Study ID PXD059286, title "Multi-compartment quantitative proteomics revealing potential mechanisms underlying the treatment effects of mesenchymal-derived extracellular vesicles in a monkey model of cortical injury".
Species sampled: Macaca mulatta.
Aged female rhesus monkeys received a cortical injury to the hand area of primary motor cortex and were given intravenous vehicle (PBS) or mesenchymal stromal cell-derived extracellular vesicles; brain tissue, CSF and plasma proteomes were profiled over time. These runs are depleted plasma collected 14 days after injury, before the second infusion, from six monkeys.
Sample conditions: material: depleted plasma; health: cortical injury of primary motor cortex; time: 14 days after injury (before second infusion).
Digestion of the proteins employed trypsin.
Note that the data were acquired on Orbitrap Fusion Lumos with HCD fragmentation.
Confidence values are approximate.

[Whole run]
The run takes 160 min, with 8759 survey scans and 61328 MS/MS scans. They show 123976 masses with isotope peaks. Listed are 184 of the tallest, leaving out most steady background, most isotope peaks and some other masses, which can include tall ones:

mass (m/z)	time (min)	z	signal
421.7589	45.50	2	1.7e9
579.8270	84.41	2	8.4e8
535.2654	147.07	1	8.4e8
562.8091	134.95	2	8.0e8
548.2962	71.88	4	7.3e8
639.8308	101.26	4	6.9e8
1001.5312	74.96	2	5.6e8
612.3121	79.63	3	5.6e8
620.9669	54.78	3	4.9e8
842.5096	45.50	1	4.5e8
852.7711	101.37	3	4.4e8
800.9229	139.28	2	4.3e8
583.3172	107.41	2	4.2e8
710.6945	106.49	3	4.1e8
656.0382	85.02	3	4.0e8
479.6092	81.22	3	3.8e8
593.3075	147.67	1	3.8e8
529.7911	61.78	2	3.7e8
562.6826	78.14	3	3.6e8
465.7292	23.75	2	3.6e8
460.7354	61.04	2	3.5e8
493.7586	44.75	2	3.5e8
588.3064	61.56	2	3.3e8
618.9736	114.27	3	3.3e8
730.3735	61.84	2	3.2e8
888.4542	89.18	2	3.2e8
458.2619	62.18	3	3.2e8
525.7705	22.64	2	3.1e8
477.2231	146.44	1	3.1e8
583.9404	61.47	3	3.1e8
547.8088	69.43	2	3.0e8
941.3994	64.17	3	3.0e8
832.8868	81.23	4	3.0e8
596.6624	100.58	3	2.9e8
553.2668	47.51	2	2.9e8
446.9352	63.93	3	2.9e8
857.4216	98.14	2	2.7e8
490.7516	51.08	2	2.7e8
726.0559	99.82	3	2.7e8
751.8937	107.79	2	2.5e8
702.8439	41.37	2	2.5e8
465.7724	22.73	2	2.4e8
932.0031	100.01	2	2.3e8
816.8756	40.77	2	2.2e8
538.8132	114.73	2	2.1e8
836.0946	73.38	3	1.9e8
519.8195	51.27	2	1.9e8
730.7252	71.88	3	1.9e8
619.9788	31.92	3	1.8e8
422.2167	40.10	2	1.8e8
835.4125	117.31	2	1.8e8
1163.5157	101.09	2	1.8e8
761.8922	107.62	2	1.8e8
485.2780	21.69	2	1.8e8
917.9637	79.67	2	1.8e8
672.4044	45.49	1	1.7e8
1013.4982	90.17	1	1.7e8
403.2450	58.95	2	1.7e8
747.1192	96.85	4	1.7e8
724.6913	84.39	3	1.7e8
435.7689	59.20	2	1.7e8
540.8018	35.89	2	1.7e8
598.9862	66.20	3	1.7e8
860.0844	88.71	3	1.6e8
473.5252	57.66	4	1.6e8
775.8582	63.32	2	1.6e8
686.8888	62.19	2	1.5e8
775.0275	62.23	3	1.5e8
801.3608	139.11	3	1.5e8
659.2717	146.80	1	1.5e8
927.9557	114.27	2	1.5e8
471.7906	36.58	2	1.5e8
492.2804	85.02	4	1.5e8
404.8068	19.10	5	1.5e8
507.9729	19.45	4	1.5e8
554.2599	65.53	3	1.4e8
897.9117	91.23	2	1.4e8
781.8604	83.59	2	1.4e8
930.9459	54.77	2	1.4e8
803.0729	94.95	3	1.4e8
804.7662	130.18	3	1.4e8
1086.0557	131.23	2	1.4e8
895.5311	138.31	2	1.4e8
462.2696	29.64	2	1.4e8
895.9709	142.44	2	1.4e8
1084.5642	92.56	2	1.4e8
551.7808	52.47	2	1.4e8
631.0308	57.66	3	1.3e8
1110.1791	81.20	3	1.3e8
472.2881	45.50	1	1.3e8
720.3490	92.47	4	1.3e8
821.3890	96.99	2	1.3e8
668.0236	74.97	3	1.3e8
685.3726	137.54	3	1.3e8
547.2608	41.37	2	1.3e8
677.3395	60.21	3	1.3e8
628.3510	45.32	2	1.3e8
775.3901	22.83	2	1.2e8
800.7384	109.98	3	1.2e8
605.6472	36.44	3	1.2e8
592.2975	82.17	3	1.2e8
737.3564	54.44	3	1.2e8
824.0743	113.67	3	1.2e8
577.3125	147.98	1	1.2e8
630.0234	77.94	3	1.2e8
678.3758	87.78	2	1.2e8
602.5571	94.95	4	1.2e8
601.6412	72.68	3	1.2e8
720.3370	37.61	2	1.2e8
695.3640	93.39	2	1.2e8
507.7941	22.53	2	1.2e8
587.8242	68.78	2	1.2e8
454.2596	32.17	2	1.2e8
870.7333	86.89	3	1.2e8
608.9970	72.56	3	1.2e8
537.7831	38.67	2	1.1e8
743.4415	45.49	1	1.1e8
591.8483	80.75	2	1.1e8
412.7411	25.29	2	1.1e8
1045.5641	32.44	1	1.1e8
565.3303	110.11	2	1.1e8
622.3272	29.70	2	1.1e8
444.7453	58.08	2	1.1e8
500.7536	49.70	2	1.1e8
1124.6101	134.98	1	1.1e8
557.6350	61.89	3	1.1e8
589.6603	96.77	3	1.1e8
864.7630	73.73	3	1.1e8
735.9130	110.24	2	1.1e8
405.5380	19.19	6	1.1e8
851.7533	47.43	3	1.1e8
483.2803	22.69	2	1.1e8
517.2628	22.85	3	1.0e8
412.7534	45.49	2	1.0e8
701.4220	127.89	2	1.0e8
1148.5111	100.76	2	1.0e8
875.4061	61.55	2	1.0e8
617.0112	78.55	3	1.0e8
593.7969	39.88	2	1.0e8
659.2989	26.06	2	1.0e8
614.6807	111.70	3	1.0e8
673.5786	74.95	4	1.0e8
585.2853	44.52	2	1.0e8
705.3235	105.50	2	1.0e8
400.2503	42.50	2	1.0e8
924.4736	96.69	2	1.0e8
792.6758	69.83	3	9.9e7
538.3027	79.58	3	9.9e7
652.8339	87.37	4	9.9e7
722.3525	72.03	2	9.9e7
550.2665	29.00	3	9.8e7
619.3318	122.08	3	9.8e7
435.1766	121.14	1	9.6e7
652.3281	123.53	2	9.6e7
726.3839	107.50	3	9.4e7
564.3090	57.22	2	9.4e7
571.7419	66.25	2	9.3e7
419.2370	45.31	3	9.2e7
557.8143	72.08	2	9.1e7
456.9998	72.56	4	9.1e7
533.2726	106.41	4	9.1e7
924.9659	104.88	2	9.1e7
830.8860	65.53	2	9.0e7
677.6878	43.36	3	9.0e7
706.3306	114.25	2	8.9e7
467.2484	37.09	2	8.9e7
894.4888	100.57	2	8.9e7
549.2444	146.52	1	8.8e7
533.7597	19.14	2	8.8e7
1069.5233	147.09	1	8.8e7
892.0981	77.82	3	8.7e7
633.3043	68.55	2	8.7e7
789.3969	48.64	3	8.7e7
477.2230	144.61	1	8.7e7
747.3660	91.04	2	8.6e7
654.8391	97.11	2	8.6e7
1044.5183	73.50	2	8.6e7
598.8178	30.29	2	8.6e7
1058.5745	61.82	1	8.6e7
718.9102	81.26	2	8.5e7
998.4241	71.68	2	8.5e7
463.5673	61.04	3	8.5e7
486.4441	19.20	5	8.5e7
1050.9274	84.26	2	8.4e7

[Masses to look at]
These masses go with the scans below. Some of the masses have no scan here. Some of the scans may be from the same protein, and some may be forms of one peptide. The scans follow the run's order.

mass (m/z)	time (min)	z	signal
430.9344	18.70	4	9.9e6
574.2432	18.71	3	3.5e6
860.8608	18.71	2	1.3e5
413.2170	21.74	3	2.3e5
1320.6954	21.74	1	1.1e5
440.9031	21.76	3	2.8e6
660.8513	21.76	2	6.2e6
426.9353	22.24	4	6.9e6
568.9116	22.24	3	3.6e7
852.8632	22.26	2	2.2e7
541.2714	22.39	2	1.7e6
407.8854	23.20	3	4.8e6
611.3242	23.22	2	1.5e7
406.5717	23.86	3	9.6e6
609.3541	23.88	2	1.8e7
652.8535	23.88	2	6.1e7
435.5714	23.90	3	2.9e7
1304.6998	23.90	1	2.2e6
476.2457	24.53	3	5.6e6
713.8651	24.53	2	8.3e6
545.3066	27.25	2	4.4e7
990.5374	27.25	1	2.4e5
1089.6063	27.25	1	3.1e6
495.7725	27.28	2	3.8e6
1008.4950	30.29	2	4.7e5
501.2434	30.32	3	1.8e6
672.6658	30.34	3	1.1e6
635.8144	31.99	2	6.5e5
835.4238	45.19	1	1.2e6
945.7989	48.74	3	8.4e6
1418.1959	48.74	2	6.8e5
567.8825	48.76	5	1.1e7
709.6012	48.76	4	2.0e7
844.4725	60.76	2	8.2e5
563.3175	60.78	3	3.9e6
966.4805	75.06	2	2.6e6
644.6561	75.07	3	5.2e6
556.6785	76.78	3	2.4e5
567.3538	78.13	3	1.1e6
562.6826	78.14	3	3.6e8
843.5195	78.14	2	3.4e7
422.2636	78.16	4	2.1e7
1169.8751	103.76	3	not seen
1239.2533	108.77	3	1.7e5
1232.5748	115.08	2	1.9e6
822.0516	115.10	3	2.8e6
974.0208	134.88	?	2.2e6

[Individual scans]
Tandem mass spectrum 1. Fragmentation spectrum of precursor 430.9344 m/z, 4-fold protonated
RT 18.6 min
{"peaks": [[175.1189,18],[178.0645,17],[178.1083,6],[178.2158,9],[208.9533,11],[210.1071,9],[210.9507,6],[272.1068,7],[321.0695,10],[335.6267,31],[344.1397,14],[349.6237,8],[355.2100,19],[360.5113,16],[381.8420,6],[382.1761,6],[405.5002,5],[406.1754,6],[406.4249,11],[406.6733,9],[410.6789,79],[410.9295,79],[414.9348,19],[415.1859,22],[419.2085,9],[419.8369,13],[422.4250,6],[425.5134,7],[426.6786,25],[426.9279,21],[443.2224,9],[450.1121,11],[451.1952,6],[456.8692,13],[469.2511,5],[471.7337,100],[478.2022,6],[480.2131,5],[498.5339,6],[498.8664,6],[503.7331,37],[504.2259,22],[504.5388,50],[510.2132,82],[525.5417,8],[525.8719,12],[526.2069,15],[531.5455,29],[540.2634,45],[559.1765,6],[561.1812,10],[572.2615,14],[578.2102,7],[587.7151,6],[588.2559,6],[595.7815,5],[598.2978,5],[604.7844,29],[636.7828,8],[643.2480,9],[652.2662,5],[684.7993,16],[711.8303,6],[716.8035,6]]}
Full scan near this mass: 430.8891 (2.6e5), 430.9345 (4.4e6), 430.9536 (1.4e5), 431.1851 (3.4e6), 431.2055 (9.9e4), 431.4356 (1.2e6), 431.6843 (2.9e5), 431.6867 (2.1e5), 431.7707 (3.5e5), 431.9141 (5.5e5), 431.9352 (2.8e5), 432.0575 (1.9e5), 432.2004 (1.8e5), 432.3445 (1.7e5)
Peak identities:
y1	175.12
y3-CH4SO++	178.11
y3++	210.11
b2-NH3	272.11
b5-NH3++	349.62
y3-CH4SO	355.21
y9+++	381.84
y9+++ iso1	382.18
precursor-CH4SO++++	414.93
precursor-CH4SO++++ iso1	415.19
y3	419.21
precursor-NH3++++	426.68
precursor-NH3++++ iso1	426.93
y4-CH4SO	469.25
y8-CH4SO++	471.73
y11+++	478.20
y8++	503.73
y12+++	531.55
y9-CH4SO++	540.26
b4-NH3	561.18
y9++	572.26
b4	578.21
y5-CH4SO	598.30
y10-CH4SO++	604.78
y10++	636.78
b10-NH3++	643.25
y11-CH4SO++	684.80
y11++	716.80
Sequences that fit:
1. KC(+57.02)C(+57.02)EHGMRENPM(+15.99)R (98%)
Protein: Complement C3 (C3, H9EXI6)

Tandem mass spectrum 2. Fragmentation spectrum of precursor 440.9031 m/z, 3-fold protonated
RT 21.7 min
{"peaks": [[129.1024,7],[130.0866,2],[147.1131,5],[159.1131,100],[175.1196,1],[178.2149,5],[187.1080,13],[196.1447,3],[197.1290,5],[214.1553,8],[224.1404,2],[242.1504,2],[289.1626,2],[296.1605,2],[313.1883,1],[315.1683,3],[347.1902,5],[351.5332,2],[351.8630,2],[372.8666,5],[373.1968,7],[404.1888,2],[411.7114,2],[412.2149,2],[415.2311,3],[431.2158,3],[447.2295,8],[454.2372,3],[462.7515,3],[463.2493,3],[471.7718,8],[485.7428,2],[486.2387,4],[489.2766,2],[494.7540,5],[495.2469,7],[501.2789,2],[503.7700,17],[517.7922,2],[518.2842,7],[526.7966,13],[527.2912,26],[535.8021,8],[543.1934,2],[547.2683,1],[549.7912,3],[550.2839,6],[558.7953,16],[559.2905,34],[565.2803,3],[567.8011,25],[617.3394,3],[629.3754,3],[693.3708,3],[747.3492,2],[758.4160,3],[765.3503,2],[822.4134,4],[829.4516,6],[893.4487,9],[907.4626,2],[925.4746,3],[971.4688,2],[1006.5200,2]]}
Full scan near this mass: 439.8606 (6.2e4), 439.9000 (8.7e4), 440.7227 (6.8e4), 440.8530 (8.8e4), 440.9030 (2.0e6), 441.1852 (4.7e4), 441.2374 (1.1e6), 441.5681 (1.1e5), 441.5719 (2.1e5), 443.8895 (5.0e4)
Peak identities:
y1-H2O	129.10
y1-NH3	130.09
y1	147.11
a2	159.11
b2	187.11
QL-CO internal	214.16
QL internal	242.15
QLA internal	313.19
b3	315.17
y5++	347.19
y6++	411.71
y6++ iso1	412.21
y7-CH4SO++	415.23
y7++	447.23
y8-CH4SO++	471.77
y4-CH4SO	501.28
y8++	503.77
y9-CH4SO++	535.80
y4-H2O	547.27
y9-H2O++	558.80
y9-NH3++	559.29
y4	565.28
y9++	567.80
y10++	617.34
y5-CH4SO	629.38
y5	693.37
y6-CH4SO	758.42
y6	822.41
y7-CH4SO	829.45
y7	893.45
Sequences that fit:
1. SVQLAEKRM(+15.99)DK (99%)
Protein: Complement C3 (C3, H9EXI6)

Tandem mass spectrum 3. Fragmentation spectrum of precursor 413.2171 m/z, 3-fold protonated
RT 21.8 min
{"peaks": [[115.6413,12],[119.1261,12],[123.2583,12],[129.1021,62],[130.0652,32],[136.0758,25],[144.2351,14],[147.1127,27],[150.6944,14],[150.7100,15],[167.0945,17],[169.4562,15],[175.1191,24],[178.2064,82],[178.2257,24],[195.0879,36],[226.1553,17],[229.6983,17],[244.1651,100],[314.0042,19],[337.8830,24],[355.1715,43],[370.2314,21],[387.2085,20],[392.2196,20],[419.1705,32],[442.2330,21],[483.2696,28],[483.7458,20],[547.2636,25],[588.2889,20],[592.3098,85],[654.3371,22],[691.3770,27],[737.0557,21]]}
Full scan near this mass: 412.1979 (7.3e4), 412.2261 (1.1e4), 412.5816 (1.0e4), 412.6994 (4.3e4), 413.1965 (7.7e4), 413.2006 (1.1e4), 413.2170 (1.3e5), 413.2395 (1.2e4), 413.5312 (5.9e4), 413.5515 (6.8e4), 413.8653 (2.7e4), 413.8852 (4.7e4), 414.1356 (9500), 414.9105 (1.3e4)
Peak identities:
y1-H2O	129.10
imm Y	136.08
y1	147.11
y2-H2O	226.16
y2	244.17
b3-CH4SO	355.17
b3	419.17
b4-CH4SO	483.27
b4	547.26
y5	592.31
y6	691.38
Sequences that fit:
1. RM(+15.99)DKVGQYPK (99%)
Protein: Complement C3 (C3, H9EXI6)

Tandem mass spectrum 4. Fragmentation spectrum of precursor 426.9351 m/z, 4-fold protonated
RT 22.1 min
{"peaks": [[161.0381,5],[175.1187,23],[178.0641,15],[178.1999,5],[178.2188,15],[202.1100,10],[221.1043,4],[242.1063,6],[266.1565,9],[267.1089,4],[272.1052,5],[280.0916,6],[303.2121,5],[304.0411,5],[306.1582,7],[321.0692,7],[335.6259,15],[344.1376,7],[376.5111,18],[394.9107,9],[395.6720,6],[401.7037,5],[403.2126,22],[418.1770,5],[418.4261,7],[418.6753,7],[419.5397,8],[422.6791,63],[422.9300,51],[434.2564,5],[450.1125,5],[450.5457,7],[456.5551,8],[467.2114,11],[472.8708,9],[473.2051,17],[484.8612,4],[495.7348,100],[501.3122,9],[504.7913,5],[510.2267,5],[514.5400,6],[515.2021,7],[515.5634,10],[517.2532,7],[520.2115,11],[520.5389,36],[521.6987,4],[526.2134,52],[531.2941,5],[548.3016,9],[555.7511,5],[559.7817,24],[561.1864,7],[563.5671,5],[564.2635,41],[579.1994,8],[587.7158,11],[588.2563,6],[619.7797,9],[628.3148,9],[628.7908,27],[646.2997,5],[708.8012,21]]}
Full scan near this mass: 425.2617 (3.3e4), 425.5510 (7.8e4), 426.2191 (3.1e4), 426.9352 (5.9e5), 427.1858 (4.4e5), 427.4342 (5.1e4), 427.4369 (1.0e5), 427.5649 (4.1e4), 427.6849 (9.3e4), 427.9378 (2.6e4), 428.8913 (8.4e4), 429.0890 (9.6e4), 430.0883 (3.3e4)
Against scan 1, this peptide measures about 16.00 Da lighter. The peaks in common include scan 1's y1. Moved by the same mass, divided by the ion's charge: that scan's y3 to 403.21, y3++ to 202.11, y8++ to 495.73, y9++ to 564.26, y9+++ to 376.51.
Peak identities:
y1	175.12
y3++	202.11
EH internal	267.11
b2-NH3	272.11
y2	306.16
C(+57.02)C(+57.02) internal	321.07
y9+++	376.51
y12++++	394.91
y6++	401.70
y3	403.21
precursor-NH3++++	422.68
precursor-NH3++++ iso1	422.93
C(+57.02)C(+57.02)E internal	450.11
y11+++	472.87
y8++	495.73
y4	517.25
y12+++	526.21
y9-NH3++	555.75
b4-NH3	561.19
y9++	564.26
y10-H2O++	619.78
y10++	628.79
y5	646.30
y11++	708.80
Sequences that fit:
1. KC(+57.02)C(+57.02)EHGMRENPMR (99%)
Protein: Complement C3 (C3, H9EXI6)

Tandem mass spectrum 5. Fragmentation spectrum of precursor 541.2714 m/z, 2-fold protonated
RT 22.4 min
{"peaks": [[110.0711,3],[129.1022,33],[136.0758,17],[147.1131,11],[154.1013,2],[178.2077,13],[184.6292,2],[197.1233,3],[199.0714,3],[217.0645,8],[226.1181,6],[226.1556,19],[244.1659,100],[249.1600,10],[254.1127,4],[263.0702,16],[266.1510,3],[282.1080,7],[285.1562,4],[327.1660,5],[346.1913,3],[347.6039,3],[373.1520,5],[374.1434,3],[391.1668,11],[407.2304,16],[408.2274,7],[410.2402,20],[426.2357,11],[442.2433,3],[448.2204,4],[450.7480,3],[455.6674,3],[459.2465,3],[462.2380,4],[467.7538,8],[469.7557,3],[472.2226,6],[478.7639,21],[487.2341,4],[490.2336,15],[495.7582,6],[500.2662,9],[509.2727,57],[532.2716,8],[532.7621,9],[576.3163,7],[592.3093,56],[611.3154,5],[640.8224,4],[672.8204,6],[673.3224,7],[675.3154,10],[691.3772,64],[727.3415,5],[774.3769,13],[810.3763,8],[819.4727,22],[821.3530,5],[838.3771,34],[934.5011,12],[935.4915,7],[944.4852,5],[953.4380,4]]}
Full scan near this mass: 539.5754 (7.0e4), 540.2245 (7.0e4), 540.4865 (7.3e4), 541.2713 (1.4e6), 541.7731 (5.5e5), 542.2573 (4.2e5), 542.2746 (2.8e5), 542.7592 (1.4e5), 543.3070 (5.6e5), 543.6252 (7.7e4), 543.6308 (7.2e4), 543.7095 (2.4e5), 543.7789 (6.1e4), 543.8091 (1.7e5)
Relative to scan 3, this peptide measures about 156.10 Da lighter. Recurring here: that scan's y1, y2, y5 and y6. Moved by the same mass: that scan's b3 to 263.07 (b2 here), b4 to 391.17 (b3 here).
Peak identities:
y1-H2O	129.10
imm Y	136.08
y1	147.11
b2-CH4SO	199.07
y2-H2O	226.16
y2	244.17
b2	263.07
VGQ internal	285.16
b3-CH4SO	327.17
y6++	346.19
b3-H2O	373.15
b3	391.17
y3	407.23
y7++	410.24
b4-CH4SO	426.24
VGQY internal	448.22
a4	462.24
y8++	467.75
b4-H2O	472.22
b4	490.23
precursor-CH4SO++	509.27
precursor-H2O++	532.27
precursor-NH3++	532.76
y5	592.31
b6-CH4SO	611.32
b6	675.32
y6	691.38
b7-CH4SO	774.38
y7	819.47
b7-NH3	821.35
b7	838.38
y8	934.50
Sequences that fit:
1. M(+15.99)DKVGQYPK (99%)
Protein: Complement C3 (C3, H9EXI6)

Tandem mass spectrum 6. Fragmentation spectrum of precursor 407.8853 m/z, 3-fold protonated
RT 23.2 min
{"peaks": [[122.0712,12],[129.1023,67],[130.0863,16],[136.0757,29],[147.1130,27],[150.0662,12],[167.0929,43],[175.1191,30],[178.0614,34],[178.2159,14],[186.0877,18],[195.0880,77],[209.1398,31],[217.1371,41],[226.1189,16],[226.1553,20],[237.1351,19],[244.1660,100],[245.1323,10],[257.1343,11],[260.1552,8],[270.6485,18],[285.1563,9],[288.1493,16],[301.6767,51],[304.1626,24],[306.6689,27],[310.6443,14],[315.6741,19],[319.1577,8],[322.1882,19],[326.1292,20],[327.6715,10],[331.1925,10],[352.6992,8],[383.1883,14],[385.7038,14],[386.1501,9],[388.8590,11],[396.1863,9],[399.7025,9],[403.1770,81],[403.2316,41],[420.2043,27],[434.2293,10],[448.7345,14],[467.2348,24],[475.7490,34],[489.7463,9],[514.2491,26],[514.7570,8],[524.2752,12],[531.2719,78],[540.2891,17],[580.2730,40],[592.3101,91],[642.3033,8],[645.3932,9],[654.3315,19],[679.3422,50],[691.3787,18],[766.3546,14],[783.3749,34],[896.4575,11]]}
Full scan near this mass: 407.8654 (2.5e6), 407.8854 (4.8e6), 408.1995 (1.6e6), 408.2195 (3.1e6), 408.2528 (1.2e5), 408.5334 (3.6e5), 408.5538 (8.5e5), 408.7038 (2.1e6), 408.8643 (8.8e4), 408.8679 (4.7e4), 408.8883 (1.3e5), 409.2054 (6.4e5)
Against scan 3, the neutral mass is about 16.00 Da lighter. Shared peaks include that scan's y1, y2, y5 and y6. Moved by the same mass: scan 3's b3 to 403.18, b4 to 531.27.
Peak identities:
y1-H2O	129.10
y1-NH3	130.09
imm Y	136.08
y1	147.11
y2-H2O	226.16
y2	244.17
b4-H2O++	257.13
a2	260.16
VGQ internal	285.16
b2	288.15
b5-H2O++	306.67
b5++	315.67
b3-NH3	386.15
b7-NH3++	399.70
b3	403.18
b8++	489.75
b4-NH3	514.25
b4	531.27
y5	592.31
y6	691.38
Sequences that fit:
1. RMDKVGQYPK (99%)
Protein: Complement C3 (C3, H9EXI6)
Apparently also in the isolation window: GHMLENHVER [z=3] - y1 175.12, b2 195.09, y2 304.16, b3 326.13, y3 403.23, y4 540.29, y5 654.33, y6 783.37, y7 896.46

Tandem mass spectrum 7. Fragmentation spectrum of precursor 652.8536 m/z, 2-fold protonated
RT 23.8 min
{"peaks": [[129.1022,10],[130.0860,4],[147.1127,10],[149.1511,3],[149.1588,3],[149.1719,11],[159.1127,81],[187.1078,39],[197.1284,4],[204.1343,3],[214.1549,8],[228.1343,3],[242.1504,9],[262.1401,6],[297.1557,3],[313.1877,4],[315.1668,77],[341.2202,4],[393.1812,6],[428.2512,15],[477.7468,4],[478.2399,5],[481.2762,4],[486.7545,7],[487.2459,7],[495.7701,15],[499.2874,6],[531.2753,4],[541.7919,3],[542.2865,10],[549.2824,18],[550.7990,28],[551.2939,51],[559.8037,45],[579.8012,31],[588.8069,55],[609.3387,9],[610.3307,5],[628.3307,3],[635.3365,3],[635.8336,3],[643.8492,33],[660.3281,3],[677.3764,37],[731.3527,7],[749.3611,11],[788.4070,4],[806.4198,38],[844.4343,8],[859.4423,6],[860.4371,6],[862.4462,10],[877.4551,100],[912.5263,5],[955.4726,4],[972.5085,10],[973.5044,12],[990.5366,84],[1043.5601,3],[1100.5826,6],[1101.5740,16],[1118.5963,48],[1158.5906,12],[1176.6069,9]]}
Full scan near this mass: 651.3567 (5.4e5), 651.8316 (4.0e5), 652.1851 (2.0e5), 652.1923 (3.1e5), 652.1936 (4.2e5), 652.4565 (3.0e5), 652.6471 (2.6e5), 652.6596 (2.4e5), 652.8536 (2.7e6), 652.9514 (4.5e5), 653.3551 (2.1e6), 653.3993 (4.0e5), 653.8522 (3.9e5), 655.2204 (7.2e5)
Compared with scan 2, the neutral mass is about 15.99 Da lighter. The peaks in common include scan 2's b2, b3 and y1. Moved by the same mass, divided by the ion's charge: scan 2's y4 to 549.28, y5 to 677.38, y6 to 806.42, y7 to 877.46, y8++ to 495.77.
Peak identities:
y1-H2O	129.10
y1-NH3	130.09
y1	147.11
a2	159.11
b2	187.11
QL-CO internal	214.15
VQ internal	228.13
QL internal	242.15
y2	262.14
b3-H2O	297.16
QLA internal	313.19
b3	315.17
VQL internal	341.22
y3	393.18
b4	428.25
b5-H2O	481.28
y8++	495.77
b5	499.29
y4-H2O	531.28
y4	549.28
y9-H2O++	550.80
y9-NH3++	551.29
y9++	559.80
b10++	579.80
y10++	609.34
b6	628.33
precursor-H2O++	643.85
y5	677.38
y6-H2O	788.41
y6	806.42
y7-H2O	859.44
y7-NH3	860.44
y7	877.46
b8	912.53
y8	990.54
b9	1043.56
y9-H2O	1100.58
y9-NH3	1101.57
y9	1118.60
b10	1158.59
Sequences that fit:
1. SVQLAEKRMDK (99%)
Protein: Complement C3 (C3, H9EXI6)

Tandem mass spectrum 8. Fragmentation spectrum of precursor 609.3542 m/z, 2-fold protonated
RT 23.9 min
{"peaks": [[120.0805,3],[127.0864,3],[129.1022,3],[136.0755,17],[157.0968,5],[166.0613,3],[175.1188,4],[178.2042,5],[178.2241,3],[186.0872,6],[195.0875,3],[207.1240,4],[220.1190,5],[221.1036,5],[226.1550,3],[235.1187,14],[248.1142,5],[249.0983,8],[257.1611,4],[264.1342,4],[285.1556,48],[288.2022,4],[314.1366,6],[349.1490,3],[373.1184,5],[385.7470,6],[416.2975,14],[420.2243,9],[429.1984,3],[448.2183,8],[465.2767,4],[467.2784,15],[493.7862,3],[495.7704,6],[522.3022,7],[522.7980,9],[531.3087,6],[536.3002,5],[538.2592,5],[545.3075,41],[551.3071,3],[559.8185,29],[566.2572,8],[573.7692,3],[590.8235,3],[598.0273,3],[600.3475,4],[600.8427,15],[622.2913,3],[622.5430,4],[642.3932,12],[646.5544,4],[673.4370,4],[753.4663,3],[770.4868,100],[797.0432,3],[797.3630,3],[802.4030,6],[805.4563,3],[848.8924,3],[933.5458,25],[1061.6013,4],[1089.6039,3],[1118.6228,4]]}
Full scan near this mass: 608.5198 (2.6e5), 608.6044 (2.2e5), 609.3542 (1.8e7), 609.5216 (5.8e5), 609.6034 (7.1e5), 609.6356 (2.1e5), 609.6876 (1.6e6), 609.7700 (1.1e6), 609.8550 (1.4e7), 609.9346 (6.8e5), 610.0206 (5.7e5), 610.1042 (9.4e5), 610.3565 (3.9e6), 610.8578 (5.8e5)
Peak identities:
a2	129.10
imm Y	136.08
b2	157.10
GQ internal	186.09
PK internal	226.16
a3	257.16
b3	285.16
GQY internal	349.15
y6++	385.75
y3	416.30
a4	420.22
b4	448.22
y7++	467.28
y8-H2O++	522.30
y8-NH3++	522.80
y8++	531.31
b9++	536.30
y9-NH3++	551.31
y9++	559.82
precursor-H2O++	600.35
precursor-NH3++	600.84
y5	673.44
y6-NH3	753.47
y6	770.49
b7	802.40
y7	933.55
y8	1061.60
y9	1118.62
Sequences that fit:
1. VGQYPKELRK (99%)
Protein: Complement C3 (C3, H9EXI6)

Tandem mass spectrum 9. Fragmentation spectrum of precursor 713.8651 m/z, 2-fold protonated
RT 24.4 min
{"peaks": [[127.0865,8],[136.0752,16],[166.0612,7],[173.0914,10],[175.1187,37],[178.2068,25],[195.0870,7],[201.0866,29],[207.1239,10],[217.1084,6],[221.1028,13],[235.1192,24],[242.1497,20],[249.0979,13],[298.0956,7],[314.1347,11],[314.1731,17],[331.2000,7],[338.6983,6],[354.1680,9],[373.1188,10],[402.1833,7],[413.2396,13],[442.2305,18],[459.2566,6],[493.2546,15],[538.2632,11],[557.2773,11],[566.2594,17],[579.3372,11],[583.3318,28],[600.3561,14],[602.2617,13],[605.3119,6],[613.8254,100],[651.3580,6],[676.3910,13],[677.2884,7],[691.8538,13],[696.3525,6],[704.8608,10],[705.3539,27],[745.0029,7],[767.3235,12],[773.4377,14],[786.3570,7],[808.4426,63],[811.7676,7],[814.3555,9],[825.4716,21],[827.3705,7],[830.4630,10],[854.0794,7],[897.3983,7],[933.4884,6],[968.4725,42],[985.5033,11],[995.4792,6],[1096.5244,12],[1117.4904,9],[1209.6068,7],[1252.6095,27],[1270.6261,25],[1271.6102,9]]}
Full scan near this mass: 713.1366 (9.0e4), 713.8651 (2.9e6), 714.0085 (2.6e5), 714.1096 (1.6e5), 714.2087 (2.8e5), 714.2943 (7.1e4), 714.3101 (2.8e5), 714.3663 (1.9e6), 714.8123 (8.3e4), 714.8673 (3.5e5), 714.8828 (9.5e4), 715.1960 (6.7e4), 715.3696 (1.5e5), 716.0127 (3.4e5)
Peak identities:
a2	173.09
y1	175.12
b2	201.09
LQ internal	242.15
b3	314.17
LQC(+57.02) internal	402.18
y7++	413.24
b4	442.23
y8++	493.25
y9++	557.28
y5-NH3	583.33
y5	600.36
b5	602.26
y10-NH3++	605.31
y10++	613.83
PQPATR internal	651.36
precursor-H2O++	704.86
precursor-NH3++	705.35
y7-NH3	808.44
y7	825.47
b7	827.37
y8-NH3	968.47
y8	985.50
b9	995.48
b10	1096.52
y10-NH3	1209.61
b11	1252.61
Sequences that fit:
1. AELQC(+57.02)PQPATRR (99%)
Protein: Complement C3 (C3, H9EXI6)

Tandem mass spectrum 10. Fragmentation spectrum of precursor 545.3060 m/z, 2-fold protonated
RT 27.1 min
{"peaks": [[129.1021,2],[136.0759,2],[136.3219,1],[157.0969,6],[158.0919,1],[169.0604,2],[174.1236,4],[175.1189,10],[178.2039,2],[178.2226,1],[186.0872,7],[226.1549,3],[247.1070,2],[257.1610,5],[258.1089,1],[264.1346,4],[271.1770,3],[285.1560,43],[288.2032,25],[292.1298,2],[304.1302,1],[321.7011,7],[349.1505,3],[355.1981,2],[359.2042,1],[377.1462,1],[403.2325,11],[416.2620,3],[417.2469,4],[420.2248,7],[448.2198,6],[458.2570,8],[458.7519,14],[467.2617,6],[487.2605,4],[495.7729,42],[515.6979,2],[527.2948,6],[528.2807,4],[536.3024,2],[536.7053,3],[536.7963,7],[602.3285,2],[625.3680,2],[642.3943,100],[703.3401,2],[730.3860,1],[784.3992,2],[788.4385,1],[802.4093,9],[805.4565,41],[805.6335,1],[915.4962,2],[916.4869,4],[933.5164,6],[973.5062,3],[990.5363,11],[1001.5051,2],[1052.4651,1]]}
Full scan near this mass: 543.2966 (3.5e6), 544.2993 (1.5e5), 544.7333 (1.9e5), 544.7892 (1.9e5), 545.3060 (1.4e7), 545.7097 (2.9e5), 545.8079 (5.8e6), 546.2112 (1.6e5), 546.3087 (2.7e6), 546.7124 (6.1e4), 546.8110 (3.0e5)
Against scan 8, the neutral mass is about 128.10 Da lighter. Recurring here: that scan's b2, b3, b4 and b7. Shifted by that mass, divided by the ion's charge: scan 8's y3 to 288.20 (y2 here), y6 to 642.39 (y5 here), y6++ to 321.70 (y5++ here), y7 to 805.46 (y6 here), y7++ to 403.23 (y6++ here).
Peak identities:
a2	129.10
imm Y	136.08
b2	157.10
y1-NH3	158.09
y1	175.12
GQ internal	186.09
PK internal	226.15
a3	257.16
QY-CO internal	264.13
y2-NH3	271.18
b3	285.16
y2	288.20
QY internal	292.13
y5++	321.70
GQY internal	349.15
PKE internal	355.20
y6++	403.23
y3	417.25
a4	420.22
b4	448.22
y7-NH3++	458.75
y7++	467.26
y8-NH3++	487.26
y8++	495.77
precursor-H2O++	536.30
precursor-NH3++	536.80
y5-NH3	625.37
y5	642.39
b7-H2O	784.40
y6-NH3	788.44
b7	802.41
y6	805.46
b8	915.50
y7-NH3	916.49
y7	933.52
y8-NH3	973.51
y8	990.54
Sequences that fit:
1. VGQYPKELR (99%)
Protein: Complement C3 (C3, H9EXI6)

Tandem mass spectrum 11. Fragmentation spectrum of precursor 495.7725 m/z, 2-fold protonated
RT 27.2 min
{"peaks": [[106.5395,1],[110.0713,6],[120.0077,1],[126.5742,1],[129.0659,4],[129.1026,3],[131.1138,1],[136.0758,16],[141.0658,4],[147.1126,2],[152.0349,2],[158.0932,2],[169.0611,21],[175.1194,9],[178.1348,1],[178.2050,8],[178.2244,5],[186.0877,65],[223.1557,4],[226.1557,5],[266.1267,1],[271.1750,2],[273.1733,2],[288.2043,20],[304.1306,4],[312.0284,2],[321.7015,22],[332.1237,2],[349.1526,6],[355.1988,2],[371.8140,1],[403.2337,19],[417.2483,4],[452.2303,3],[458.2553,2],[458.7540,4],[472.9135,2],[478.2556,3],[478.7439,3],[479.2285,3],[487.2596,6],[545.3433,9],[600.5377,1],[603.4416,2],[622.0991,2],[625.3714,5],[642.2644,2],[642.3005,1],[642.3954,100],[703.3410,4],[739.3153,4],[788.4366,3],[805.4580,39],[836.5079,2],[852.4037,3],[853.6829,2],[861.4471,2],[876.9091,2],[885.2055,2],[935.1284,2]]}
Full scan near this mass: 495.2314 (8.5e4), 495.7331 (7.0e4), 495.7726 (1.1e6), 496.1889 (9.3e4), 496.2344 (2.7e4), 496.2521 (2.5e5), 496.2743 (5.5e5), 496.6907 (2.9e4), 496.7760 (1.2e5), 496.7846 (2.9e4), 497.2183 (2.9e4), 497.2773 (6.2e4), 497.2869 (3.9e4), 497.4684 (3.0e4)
Relative to scan 10, the neutral mass is about 99.07 Da lighter. The two peak together, so the shorter may have broken off the longer in the ion source. The peaks in common include scan 10's y1, y2, y3, y5, y5++, y6 and y6++. Moved by the same mass: that scan's b3 to 186.09 (b2 here), b4 to 349.15 (b3 here), b7 to 703.34 (b6 here).
Peak identities:
imm Y	136.08
a2	158.09
b2-NH3	169.06
y1	175.12
b2	186.09
PK internal	226.16
y2-NH3	271.18
y4++	273.17
y2	288.20
y5++	321.70
b3-NH3	332.12
b3	349.15
PKE internal	355.20
y6++	403.23
y3	417.25
y7-H2O++	458.26
y7-NH3++	458.75
precursor-NH3++	487.26
y4	545.34
y5-NH3	625.37
y5	642.40
b6	703.34
y6-NH3	788.44
y6	805.46
Sequences that fit:
1. GQYPKELR (99%)
Protein: Complement C3 (C3, H9EXI6)

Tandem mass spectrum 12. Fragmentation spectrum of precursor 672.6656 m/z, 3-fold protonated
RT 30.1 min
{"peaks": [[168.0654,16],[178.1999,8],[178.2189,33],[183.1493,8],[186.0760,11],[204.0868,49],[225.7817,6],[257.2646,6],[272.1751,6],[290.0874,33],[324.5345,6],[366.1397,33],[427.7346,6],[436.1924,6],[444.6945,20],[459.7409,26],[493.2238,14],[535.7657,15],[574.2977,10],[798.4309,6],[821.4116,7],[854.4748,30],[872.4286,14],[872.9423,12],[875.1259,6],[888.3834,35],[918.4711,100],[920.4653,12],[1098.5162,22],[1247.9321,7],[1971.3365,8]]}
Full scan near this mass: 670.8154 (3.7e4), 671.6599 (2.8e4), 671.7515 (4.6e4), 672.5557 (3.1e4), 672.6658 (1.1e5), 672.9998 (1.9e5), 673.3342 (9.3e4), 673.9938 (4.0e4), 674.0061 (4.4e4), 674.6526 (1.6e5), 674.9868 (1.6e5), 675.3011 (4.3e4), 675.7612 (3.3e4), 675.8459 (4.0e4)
Peak identities:
b8++	444.69
y8++	459.74
b9++	493.22
y7	821.41
y8-CH4SO	854.47
y15++	872.43
b8	888.38
y8	918.47
b10	1098.52
Sequences that fit:
1. SGQSEDRQPLPGQQM(+15.99)TLK (90%)
Protein: Complement C3 (C3, H9EXI6)

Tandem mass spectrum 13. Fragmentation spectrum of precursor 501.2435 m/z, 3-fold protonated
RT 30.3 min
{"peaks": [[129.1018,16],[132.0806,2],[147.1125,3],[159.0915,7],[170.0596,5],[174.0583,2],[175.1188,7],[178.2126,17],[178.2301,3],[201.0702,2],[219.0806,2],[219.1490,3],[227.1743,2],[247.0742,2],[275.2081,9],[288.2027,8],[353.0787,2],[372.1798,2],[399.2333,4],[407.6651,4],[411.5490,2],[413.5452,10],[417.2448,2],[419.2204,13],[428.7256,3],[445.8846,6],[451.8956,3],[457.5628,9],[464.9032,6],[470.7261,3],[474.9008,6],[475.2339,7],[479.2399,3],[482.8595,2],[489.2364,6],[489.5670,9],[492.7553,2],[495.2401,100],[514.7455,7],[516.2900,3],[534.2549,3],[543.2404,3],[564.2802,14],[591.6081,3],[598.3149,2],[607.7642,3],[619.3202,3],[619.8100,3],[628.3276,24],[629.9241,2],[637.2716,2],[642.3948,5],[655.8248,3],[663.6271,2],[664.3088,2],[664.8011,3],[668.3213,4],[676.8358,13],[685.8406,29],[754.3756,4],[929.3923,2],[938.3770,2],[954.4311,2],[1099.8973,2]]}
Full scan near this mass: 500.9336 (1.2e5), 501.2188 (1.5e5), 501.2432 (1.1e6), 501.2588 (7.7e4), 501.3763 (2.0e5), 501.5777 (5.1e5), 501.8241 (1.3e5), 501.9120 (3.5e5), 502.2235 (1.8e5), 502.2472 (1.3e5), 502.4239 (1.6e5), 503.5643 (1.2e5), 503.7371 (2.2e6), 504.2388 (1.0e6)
Peak identities: -
Sequences that fit: no reliable match

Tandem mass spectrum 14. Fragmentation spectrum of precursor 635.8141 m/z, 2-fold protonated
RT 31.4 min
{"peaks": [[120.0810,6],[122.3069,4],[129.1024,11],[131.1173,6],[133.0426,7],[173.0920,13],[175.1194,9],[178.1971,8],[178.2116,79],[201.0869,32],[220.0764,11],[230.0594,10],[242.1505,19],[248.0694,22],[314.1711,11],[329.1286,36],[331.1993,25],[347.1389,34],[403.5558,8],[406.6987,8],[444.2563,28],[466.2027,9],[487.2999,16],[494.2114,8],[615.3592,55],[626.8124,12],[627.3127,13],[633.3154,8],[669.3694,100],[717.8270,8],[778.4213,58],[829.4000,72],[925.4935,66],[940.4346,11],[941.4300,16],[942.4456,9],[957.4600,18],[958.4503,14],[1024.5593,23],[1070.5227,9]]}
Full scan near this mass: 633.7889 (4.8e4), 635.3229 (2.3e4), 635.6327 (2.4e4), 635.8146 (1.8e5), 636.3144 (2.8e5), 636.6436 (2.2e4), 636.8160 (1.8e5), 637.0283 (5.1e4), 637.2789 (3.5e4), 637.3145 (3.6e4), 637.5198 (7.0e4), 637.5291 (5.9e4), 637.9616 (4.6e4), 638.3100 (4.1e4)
Relative to scan 9, this peptide measures about 156.10 Da lighter. The peaks in common include scan 9's b2, b3 and y1. Shifted by that mass: scan 9's y5 to 444.26 (y4 here), y7 to 669.37 (y6 here), y8 to 829.40 (y7 here).
Peak identities:
imm C(cam)	133.04
a2	173.09
y1	175.12
b2	201.09
b3	314.17
y4	444.26
precursor-H2O++	626.81
precursor-H2O++ iso1	627.31
y6	669.37
y7	829.40
y8-NH3	940.43
y8	957.46
Sequences that fit:
1. AELQC(+57.02)PQPATR (99%)
Protein: Complement C3 (C3, H9EXI6)

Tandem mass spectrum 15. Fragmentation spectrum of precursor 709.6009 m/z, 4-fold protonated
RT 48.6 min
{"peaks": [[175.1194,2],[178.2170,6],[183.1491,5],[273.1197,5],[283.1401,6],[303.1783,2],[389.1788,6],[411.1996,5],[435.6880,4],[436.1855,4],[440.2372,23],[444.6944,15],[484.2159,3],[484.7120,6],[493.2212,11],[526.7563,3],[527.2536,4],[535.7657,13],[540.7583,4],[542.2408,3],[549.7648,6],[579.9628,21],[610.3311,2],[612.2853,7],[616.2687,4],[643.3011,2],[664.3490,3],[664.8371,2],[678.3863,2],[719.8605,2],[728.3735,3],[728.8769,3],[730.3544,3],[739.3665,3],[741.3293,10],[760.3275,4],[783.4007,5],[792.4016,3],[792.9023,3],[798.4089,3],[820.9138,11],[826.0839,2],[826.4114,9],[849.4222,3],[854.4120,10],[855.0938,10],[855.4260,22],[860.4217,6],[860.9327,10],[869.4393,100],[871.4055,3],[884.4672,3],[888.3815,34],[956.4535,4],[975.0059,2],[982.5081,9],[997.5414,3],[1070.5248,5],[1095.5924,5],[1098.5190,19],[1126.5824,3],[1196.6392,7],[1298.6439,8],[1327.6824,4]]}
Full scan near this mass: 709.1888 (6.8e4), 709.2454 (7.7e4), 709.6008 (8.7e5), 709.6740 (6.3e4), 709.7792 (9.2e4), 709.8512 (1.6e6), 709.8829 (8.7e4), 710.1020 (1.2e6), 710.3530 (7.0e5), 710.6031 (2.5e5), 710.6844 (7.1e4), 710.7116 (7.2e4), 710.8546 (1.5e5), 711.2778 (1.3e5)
Against scan 12, this peptide measures about 819.40 Da heavier. Recurring here: scan 12's b8, b8++, b9++ and b10. Moved by the same mass, divided by the ion's charge: that scan's y8++ to 869.44 (y16++ here).
Peak identities:
y1	175.12
b3	273.12
PGQ internal	283.14
y3	303.18
PGQQ internal	411.20
b8-H2O++	435.69
b8-NH3++	436.19
y4	440.24
b8++	444.69
b9-H2O++	484.22
b9-NH3++	484.71
b9++	493.22
b10-H2O++	540.76
PGQQM internal	542.24
b10++	549.76
y16+++	579.96
y6	612.29
y12++	664.35
y13-NH3++	719.86
y13++	728.37
y13++ iso1	728.88
y7	741.33
b7	760.33
y14-H2O++	783.40
y14++	792.40
y14++ iso1	792.90
y15++	820.91
y22+++	826.08
y8	854.41
y23+++	855.09
y23+++ iso1	855.43
y16-NH3++	860.93
y16++	869.44
b8	888.38
y9	982.51
a10	1070.52
y10	1095.59
b10	1098.52
y11	1196.64
y12	1327.68
Sequences that fit:
1. SGQSEDRQPLPGQQMTLKIEGDHGAR (99%)
Protein: Complement C3 (C3, H9EXI6)

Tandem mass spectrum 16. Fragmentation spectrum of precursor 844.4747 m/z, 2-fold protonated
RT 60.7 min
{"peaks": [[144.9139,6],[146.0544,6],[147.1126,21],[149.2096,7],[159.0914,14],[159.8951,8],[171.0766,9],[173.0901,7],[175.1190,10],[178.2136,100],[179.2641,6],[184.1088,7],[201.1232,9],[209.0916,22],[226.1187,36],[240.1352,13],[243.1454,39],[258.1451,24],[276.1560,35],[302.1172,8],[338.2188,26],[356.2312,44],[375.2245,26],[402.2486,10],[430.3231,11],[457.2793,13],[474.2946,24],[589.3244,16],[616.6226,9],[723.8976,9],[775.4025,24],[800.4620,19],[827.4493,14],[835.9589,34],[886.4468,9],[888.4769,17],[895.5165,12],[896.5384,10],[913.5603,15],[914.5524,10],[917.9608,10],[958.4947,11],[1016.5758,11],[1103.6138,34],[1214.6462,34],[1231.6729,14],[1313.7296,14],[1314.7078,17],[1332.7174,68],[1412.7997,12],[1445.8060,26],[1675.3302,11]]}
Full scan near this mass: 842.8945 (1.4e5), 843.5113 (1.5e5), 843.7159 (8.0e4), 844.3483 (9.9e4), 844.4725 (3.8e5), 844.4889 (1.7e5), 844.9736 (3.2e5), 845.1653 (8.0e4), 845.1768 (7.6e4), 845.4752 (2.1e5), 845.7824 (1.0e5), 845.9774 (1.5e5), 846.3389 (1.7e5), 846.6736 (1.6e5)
Peak identities:
y1	147.11
imm W	159.09
b2-NH3	226.12
b2	243.15
y2-H2O	258.15
y2	276.16
WD internal	302.12
b3-H2O	338.22
b3	356.23
y3	375.22
b4	457.28
y4	474.29
y5	589.32
y6	775.40
b7	800.46
precursor-NH3++	835.96
y7	888.48
b8	913.56
y8	1016.58
y9	1103.61
b10	1214.65
y10	1231.67
b11	1313.73
y11-H2O	1314.71
y11	1332.72
b12	1412.80
y12	1445.81
Sequences that fit:
1. NKLTQSKIWDVVEK (99%)
Protein: Complement C3 (C3, H9EXI6)

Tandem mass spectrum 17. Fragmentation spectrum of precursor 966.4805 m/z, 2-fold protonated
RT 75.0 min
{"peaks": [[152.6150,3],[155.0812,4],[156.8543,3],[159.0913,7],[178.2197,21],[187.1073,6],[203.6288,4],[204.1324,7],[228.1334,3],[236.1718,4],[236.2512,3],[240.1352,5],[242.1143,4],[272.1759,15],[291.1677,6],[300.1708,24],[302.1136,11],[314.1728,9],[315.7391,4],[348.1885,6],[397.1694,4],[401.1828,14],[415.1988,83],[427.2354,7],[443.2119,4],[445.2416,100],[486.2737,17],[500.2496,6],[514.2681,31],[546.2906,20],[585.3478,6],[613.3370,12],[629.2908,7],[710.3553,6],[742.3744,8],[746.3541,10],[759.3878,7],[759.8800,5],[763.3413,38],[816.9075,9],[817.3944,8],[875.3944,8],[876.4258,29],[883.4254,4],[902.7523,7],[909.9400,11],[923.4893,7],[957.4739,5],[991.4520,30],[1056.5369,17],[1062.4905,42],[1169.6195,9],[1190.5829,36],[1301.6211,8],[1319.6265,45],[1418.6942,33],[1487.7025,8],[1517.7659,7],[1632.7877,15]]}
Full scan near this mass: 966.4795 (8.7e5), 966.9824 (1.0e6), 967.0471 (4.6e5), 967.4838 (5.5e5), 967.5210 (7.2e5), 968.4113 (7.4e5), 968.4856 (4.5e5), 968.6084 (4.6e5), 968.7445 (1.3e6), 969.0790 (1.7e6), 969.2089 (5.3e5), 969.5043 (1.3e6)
Peak identities:
PG internal	155.08
imm W	159.09
y2-NH3	187.11
y2	204.13
PGS internal	242.11
a2	272.18
y3	291.17
b2	300.17
WD internal	302.11
DVV internal	314.17
y4	348.19
WDV internal	401.18
b3	415.20
y5-H2O	427.24
DVVE internal	443.21
y5	445.24
a4	486.27
WDVV internal	500.25
b4	514.27
y6	546.29
b5	613.34
b6	742.37
y15++	759.39
y8	763.34
y16++	816.91
y9	876.43
y17++	909.94
b8-H2O	923.49
precursor-H2O++	957.47
y10	991.45
b9	1056.54
y11	1062.49
b10	1169.62
y12	1190.58
y13-H2O	1301.62
y13	1319.63
y14	1418.69
y15	1517.77
y16	1632.79
Sequences that fit:
1. IWDVVEKADIGC(+57.02)TPGSGK (99%)
Protein: Complement C3 (C3, H9EXI6)

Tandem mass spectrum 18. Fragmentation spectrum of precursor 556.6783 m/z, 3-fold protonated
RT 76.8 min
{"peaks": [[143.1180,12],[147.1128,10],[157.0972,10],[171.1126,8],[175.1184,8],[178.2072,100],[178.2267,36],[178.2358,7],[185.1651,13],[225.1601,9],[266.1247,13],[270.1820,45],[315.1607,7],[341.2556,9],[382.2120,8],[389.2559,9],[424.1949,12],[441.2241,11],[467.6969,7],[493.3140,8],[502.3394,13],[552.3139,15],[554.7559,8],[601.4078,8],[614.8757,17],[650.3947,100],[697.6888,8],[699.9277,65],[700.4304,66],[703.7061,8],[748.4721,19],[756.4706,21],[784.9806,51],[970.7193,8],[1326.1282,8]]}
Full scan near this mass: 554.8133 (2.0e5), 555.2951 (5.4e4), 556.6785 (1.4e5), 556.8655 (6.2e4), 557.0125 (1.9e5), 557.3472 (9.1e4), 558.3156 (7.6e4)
Peak identities:
GL-CO internal	143.12
y1	147.11
b2	157.10
GL internal	171.11
b3	270.18
VD(-18.01)KG internal	382.21
y3	389.26
y4	502.34
y5	601.41
y11++	614.88
y12++	650.39
y13++	699.93
y13++ iso1	700.43
y6	748.47
y14++	756.47
y15++	784.98
Sequences that fit:
1. VGLVAVD(-18.01)KGVFVLNKK (85%)
Protein: Complement C3 (C3, H9EXI6)

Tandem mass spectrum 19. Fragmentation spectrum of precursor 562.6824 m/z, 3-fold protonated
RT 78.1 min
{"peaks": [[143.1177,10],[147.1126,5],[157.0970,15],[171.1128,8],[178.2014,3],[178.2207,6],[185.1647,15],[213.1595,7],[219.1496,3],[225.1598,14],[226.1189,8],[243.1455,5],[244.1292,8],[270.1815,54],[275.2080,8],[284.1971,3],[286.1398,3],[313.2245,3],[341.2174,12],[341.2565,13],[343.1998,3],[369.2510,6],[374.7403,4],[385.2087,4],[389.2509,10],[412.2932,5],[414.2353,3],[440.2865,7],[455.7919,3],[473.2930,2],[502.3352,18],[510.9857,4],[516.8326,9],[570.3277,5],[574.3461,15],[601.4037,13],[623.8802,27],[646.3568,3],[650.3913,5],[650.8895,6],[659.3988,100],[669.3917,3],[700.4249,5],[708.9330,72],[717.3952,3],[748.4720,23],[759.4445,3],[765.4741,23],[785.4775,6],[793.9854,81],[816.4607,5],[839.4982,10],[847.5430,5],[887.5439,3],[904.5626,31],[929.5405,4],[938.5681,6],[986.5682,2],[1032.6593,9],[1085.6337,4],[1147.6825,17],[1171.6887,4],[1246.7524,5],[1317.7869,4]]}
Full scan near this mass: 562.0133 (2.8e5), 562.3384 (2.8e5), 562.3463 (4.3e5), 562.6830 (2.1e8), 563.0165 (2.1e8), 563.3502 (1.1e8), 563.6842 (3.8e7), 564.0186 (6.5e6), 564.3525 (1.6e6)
Relative to scan 18, the neutral mass is about 18.01 Da heavier. Recurring here: scan 18's b2, b3, y1, y3, y4, y5 and y6. Moved by the same mass, divided by the ion's charge: that scan's y11++ to 623.88, y12++ to 659.40, y13++ to 708.93, y14++ to 765.47, y15++ to 793.99.
Peak identities:
GL-CO internal	143.12
y1	147.11
b2	157.10
GL internal	171.11
LV-CO internal	185.16
LV internal	213.16
NK internal	243.15
DK internal	244.13
b3	270.18
y2	275.21
LVA internal	284.20
AVD internal	286.14
GLVA internal	341.22
a4	341.26
VDK internal	343.20
b4	369.25
y6++	374.74
VAVD internal	385.21
y3	389.25
a5	412.29
AVDK internal	414.24
b5	440.29
y4	502.34
y9++	516.83
y10++	574.35
y5	601.40
y11++	623.88
y12-H2O++	650.39
y12-NH3++	650.89
y12++	659.40
y13-NH3++	700.42
y13++	708.93
y6	748.47
y14++	765.47
y15-NH3++	785.48
y15++	793.99
b9	839.50
y7	847.54
y8-NH3	887.54
y8	904.56
b10	938.57
y9	1032.66
b11	1085.63
y10	1147.68
y11	1246.75
y12	1317.79
Sequences that fit:
1. VGLVAVDKGVFVLNKK (99%)
Protein: Complement C3 (C3, H9EXI6)

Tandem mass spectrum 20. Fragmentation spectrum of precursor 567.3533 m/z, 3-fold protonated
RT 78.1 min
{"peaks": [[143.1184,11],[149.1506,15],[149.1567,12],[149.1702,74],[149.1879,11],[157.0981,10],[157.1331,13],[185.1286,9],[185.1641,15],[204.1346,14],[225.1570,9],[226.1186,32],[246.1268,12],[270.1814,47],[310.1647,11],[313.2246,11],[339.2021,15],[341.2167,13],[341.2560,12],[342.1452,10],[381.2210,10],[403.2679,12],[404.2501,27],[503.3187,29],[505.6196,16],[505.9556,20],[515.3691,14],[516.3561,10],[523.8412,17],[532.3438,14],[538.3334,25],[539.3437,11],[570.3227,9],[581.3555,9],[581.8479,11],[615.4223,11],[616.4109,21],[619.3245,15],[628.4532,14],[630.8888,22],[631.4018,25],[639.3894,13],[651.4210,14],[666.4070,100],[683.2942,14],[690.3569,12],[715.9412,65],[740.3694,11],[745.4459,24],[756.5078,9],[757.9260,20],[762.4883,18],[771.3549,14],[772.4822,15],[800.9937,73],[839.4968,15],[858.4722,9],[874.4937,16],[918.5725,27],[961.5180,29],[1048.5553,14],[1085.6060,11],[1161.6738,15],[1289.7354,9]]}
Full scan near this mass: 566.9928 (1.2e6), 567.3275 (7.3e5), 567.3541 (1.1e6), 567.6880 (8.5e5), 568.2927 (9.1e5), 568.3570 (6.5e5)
Compared with scan 19, the neutral mass is about 14.01 Da heavier. The peaks in common include that scan's b2, b3 and b9. Shifted by that mass: scan 19's y3 to 403.27, y4 to 516.36, y5 to 615.42, y6 to 762.49, y8 to 918.57.
Peak identities:
y1-H2O	143.12
b2	157.10
b3	270.18
GLVA internal	341.22
y3	403.27
y4	516.36
y9++	523.84
y10++	581.36
y5	615.42
y11++	630.89
y12++	666.41
y13++	715.94
y6	762.49
y14++	772.48
y15++	800.99
b9	839.50
y8	918.57
Sequences that fit:
1. VGLVAVDKGVFVLNKK(+14.02) (60%)
2. VGLVAVDKGVFVLNK(+14.02)K (30%)
Too few site-determining ions to place the modification firmly.
Protein: Complement C3 (C3, H9EXI6)

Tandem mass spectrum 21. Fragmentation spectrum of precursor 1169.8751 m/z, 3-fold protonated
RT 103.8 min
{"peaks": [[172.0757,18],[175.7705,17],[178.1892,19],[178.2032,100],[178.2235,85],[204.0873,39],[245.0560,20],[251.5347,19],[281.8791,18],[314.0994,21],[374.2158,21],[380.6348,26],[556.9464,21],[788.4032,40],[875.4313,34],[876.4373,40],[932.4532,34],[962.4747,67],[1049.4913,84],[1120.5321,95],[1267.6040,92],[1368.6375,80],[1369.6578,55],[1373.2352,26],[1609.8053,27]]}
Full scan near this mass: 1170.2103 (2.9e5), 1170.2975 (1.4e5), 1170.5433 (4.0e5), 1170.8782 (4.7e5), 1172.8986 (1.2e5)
Peak identities:
y3	374.22
y7	788.40
y8	875.43
y9	962.47
y10	1049.49
y11	1120.53
y12	1267.60
y13	1368.64
y16	1609.81
Sequences that fit:
1. ADIGC(+57.02)TPGSGKDYAGVFSDAGLTFASSSGQQTAQR (90%)
Protein: Complement C3 (C3, H9EXI6)

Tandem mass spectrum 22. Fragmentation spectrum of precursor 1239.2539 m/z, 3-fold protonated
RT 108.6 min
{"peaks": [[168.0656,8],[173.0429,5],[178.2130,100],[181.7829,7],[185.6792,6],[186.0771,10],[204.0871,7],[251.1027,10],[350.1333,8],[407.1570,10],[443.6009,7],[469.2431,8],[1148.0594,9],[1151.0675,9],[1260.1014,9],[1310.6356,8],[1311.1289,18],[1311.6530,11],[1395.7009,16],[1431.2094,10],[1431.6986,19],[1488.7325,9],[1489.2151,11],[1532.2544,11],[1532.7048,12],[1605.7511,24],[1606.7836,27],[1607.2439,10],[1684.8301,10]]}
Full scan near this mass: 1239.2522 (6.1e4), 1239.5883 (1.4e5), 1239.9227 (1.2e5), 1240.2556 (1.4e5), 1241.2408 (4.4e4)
Peak identities:
a2	251.10
b3	350.13
b4	407.16
y21++	1151.07
y23++	1260.10
y24++	1310.64
y24++ iso1	1311.13
y26++	1395.70
y27++	1431.21
y27++ iso1	1431.70
y28++	1488.73
y29++	1532.25
y30++	1605.75
Sequences that fit:
1. DYAGVFSDAGLTFASSSGQQTAQRAELQC(+57.02)PQPATR (90%)
Protein: Complement C3 (C3, H9EXI6)

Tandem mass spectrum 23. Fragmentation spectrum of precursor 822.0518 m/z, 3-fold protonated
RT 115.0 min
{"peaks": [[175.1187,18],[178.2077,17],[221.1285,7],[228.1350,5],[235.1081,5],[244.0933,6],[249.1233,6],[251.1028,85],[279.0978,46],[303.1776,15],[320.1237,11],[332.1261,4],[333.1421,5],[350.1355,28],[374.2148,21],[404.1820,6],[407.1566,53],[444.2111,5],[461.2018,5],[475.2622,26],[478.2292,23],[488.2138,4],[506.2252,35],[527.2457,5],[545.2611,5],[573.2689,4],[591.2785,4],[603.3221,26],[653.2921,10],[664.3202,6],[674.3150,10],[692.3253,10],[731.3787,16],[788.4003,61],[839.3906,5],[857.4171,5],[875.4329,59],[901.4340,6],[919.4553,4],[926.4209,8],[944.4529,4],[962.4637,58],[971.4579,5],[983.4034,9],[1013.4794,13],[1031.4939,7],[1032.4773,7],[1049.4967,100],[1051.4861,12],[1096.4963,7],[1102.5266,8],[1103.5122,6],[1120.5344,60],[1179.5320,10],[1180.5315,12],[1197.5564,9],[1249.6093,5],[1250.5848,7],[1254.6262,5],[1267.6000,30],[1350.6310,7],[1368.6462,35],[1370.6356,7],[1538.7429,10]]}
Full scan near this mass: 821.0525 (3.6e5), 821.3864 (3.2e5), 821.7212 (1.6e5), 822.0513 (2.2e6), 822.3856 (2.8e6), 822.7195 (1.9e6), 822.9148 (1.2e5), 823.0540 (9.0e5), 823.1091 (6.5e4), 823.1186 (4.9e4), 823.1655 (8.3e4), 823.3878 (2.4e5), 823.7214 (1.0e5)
Relative to scan 21, this peptide measures about 1043.47 Da lighter. The peaks in common include scan 21's y3, y7, y8, y9, y10, y11, y12 and y13.
Peak identities:
y1	175.12
TF-CO internal	221.13
AGV internal	228.14
YA internal	235.11
DAG internal	244.09
TF internal	249.12
a2	251.10
b2	279.10
y2	303.18
b3-H2O	332.13
ASSS internal	333.14
b3	350.14
y3	374.21
b4	407.16
y4	475.26
a5	478.23
b5-H2O	488.21
b5	506.23
y5	603.32
b6	653.29
y6	731.38
y7	788.40
y8-H2O	857.42
y8	875.43
y9-H2O	944.45
y9	962.46
y19-NH3++	971.46
b10	983.40
y10-H2O	1031.49
y10-NH3	1032.48
y10	1049.50
b11	1096.50
y11-H2O	1102.53
y11-NH3	1103.51
y11	1120.53
b12-H2O	1179.53
b12-H2O iso1	1180.53
y12-NH3	1250.58
y12	1267.60
y13-H2O	1350.63
y13	1368.65
y15	1538.74
Sequences that fit:
1. DYAGVFSDAGLTFASSSGQQTAQR (99%)
Protein: Complement C3 (C3, H9EXI6)

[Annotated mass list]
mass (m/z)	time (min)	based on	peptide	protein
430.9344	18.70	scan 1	KC(+57.02)C(+57.02)EHGMRENPM(+15.99)R	Complement C3 (H9EXI6)
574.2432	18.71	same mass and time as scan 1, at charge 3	KC(+57.02)C(+57.02)EHGMRENPM(+15.99)R	Complement C3 (H9EXI6)
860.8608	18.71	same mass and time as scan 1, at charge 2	KC(+57.02)C(+57.02)EHGMRENPM(+15.99)R	Complement C3 (H9EXI6)
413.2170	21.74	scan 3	RM(+15.99)DKVGQYPK	Complement C3 (H9EXI6)
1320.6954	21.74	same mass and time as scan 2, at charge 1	SVQLAEKRM(+15.99)DK	Complement C3 (H9EXI6)
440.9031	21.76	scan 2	SVQLAEKRM(+15.99)DK	Complement C3 (H9EXI6)
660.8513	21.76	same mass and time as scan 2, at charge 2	SVQLAEKRM(+15.99)DK	Complement C3 (H9EXI6)
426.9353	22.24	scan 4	KC(+57.02)C(+57.02)EHGMRENPMR	Complement C3 (H9EXI6)
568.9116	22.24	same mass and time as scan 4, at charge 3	KC(+57.02)C(+57.02)EHGMRENPMR	Complement C3 (H9EXI6)
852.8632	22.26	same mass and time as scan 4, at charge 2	KC(+57.02)C(+57.02)EHGMRENPMR	Complement C3 (H9EXI6)
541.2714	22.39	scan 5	M(+15.99)DKVGQYPK	Complement C3 (H9EXI6)
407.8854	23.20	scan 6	RMDKVGQYPK	Complement C3 (H9EXI6)
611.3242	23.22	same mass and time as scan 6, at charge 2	RMDKVGQYPK	Complement C3 (H9EXI6)
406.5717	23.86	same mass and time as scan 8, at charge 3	VGQYPKELRK	Complement C3 (H9EXI6)
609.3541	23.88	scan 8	VGQYPKELRK	Complement C3 (H9EXI6)
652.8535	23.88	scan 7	SVQLAEKRMDK	Complement C3 (H9EXI6)
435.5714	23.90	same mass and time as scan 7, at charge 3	SVQLAEKRMDK	Complement C3 (H9EXI6)
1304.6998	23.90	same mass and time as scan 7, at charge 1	SVQLAEKRMDK	Complement C3 (H9EXI6)
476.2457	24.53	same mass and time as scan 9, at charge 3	AELQC(+57.02)PQPATRR	Complement C3 (H9EXI6)
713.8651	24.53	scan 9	AELQC(+57.02)PQPATRR	Complement C3 (H9EXI6)
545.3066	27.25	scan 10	VGQYPKELR	Complement C3 (H9EXI6)
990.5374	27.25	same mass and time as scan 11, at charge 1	GQYPKELR	Complement C3 (H9EXI6)
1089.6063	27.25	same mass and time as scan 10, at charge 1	VGQYPKELR	Complement C3 (H9EXI6)
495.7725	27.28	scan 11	GQYPKELR	Complement C3 (H9EXI6)
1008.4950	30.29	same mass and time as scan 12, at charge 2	SGQSEDRQPLPGQQM(+15.99)TLK	Complement C3 (H9EXI6)
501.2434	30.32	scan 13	no label	-
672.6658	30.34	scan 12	SGQSEDRQPLPGQQM(+15.99)TLK	Complement C3 (H9EXI6)
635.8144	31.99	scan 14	AELQC(+57.02)PQPATR	Complement C3 (H9EXI6)
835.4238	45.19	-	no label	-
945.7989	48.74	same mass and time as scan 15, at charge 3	SGQSEDRQPLPGQQMTLKIEGDHGAR	Complement C3 (H9EXI6)
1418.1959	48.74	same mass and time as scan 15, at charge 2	SGQSEDRQPLPGQQMTLKIEGDHGAR	Complement C3 (H9EXI6)
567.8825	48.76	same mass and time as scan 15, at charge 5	SGQSEDRQPLPGQQMTLKIEGDHGAR	Complement C3 (H9EXI6)
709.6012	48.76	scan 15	SGQSEDRQPLPGQQMTLKIEGDHGAR	Complement C3 (H9EXI6)
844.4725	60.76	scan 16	NKLTQSKIWDVVEK	Complement C3 (H9EXI6)
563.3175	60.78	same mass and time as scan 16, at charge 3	NKLTQSKIWDVVEK	Complement C3 (H9EXI6)
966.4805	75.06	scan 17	IWDVVEKADIGC(+57.02)TPGSGK	Complement C3 (H9EXI6)
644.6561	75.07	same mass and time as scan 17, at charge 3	IWDVVEKADIGC(+57.02)TPGSGK	Complement C3 (H9EXI6)
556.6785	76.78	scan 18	VGLVAVD(-18.01)KGVFVLNKK	Complement C3 (H9EXI6)
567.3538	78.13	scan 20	VGLVAVDKGVFVLNKK(+14.02) (site uncertain)	Complement C3 (H9EXI6)
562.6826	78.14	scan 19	VGLVAVDKGVFVLNKK	Complement C3 (H9EXI6)
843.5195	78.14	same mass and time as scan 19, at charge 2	VGLVAVDKGVFVLNKK	Complement C3 (H9EXI6)
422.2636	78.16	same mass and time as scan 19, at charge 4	VGLVAVDKGVFVLNKK	Complement C3 (H9EXI6)
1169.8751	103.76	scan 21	ADIGC(+57.02)TPGSGKDYAGVFSDAGLTFASSSGQQTAQR	Complement C3 (H9EXI6)
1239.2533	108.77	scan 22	DYAGVFSDAGLTFASSSGQQTAQRAELQC(+57.02)PQPATR	Complement C3 (H9EXI6)
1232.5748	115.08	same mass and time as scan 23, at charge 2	DYAGVFSDAGLTFASSSGQQTAQR	Complement C3 (H9EXI6)
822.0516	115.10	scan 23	DYAGVFSDAGLTFASSSGQQTAQR	Complement C3 (H9EXI6)
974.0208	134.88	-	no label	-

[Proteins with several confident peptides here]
- Scans 1, 2, 3, 4, 5, 6, 7, 8, 9, 10, 11, 12, 14, 15, 16, 17, 18, 19, 20, 21, 22 and 23: 17 peptides of Complement C3 (C3, H9EXI6). These scans cover residues 567-669 and 672-704 of its 1663 residues.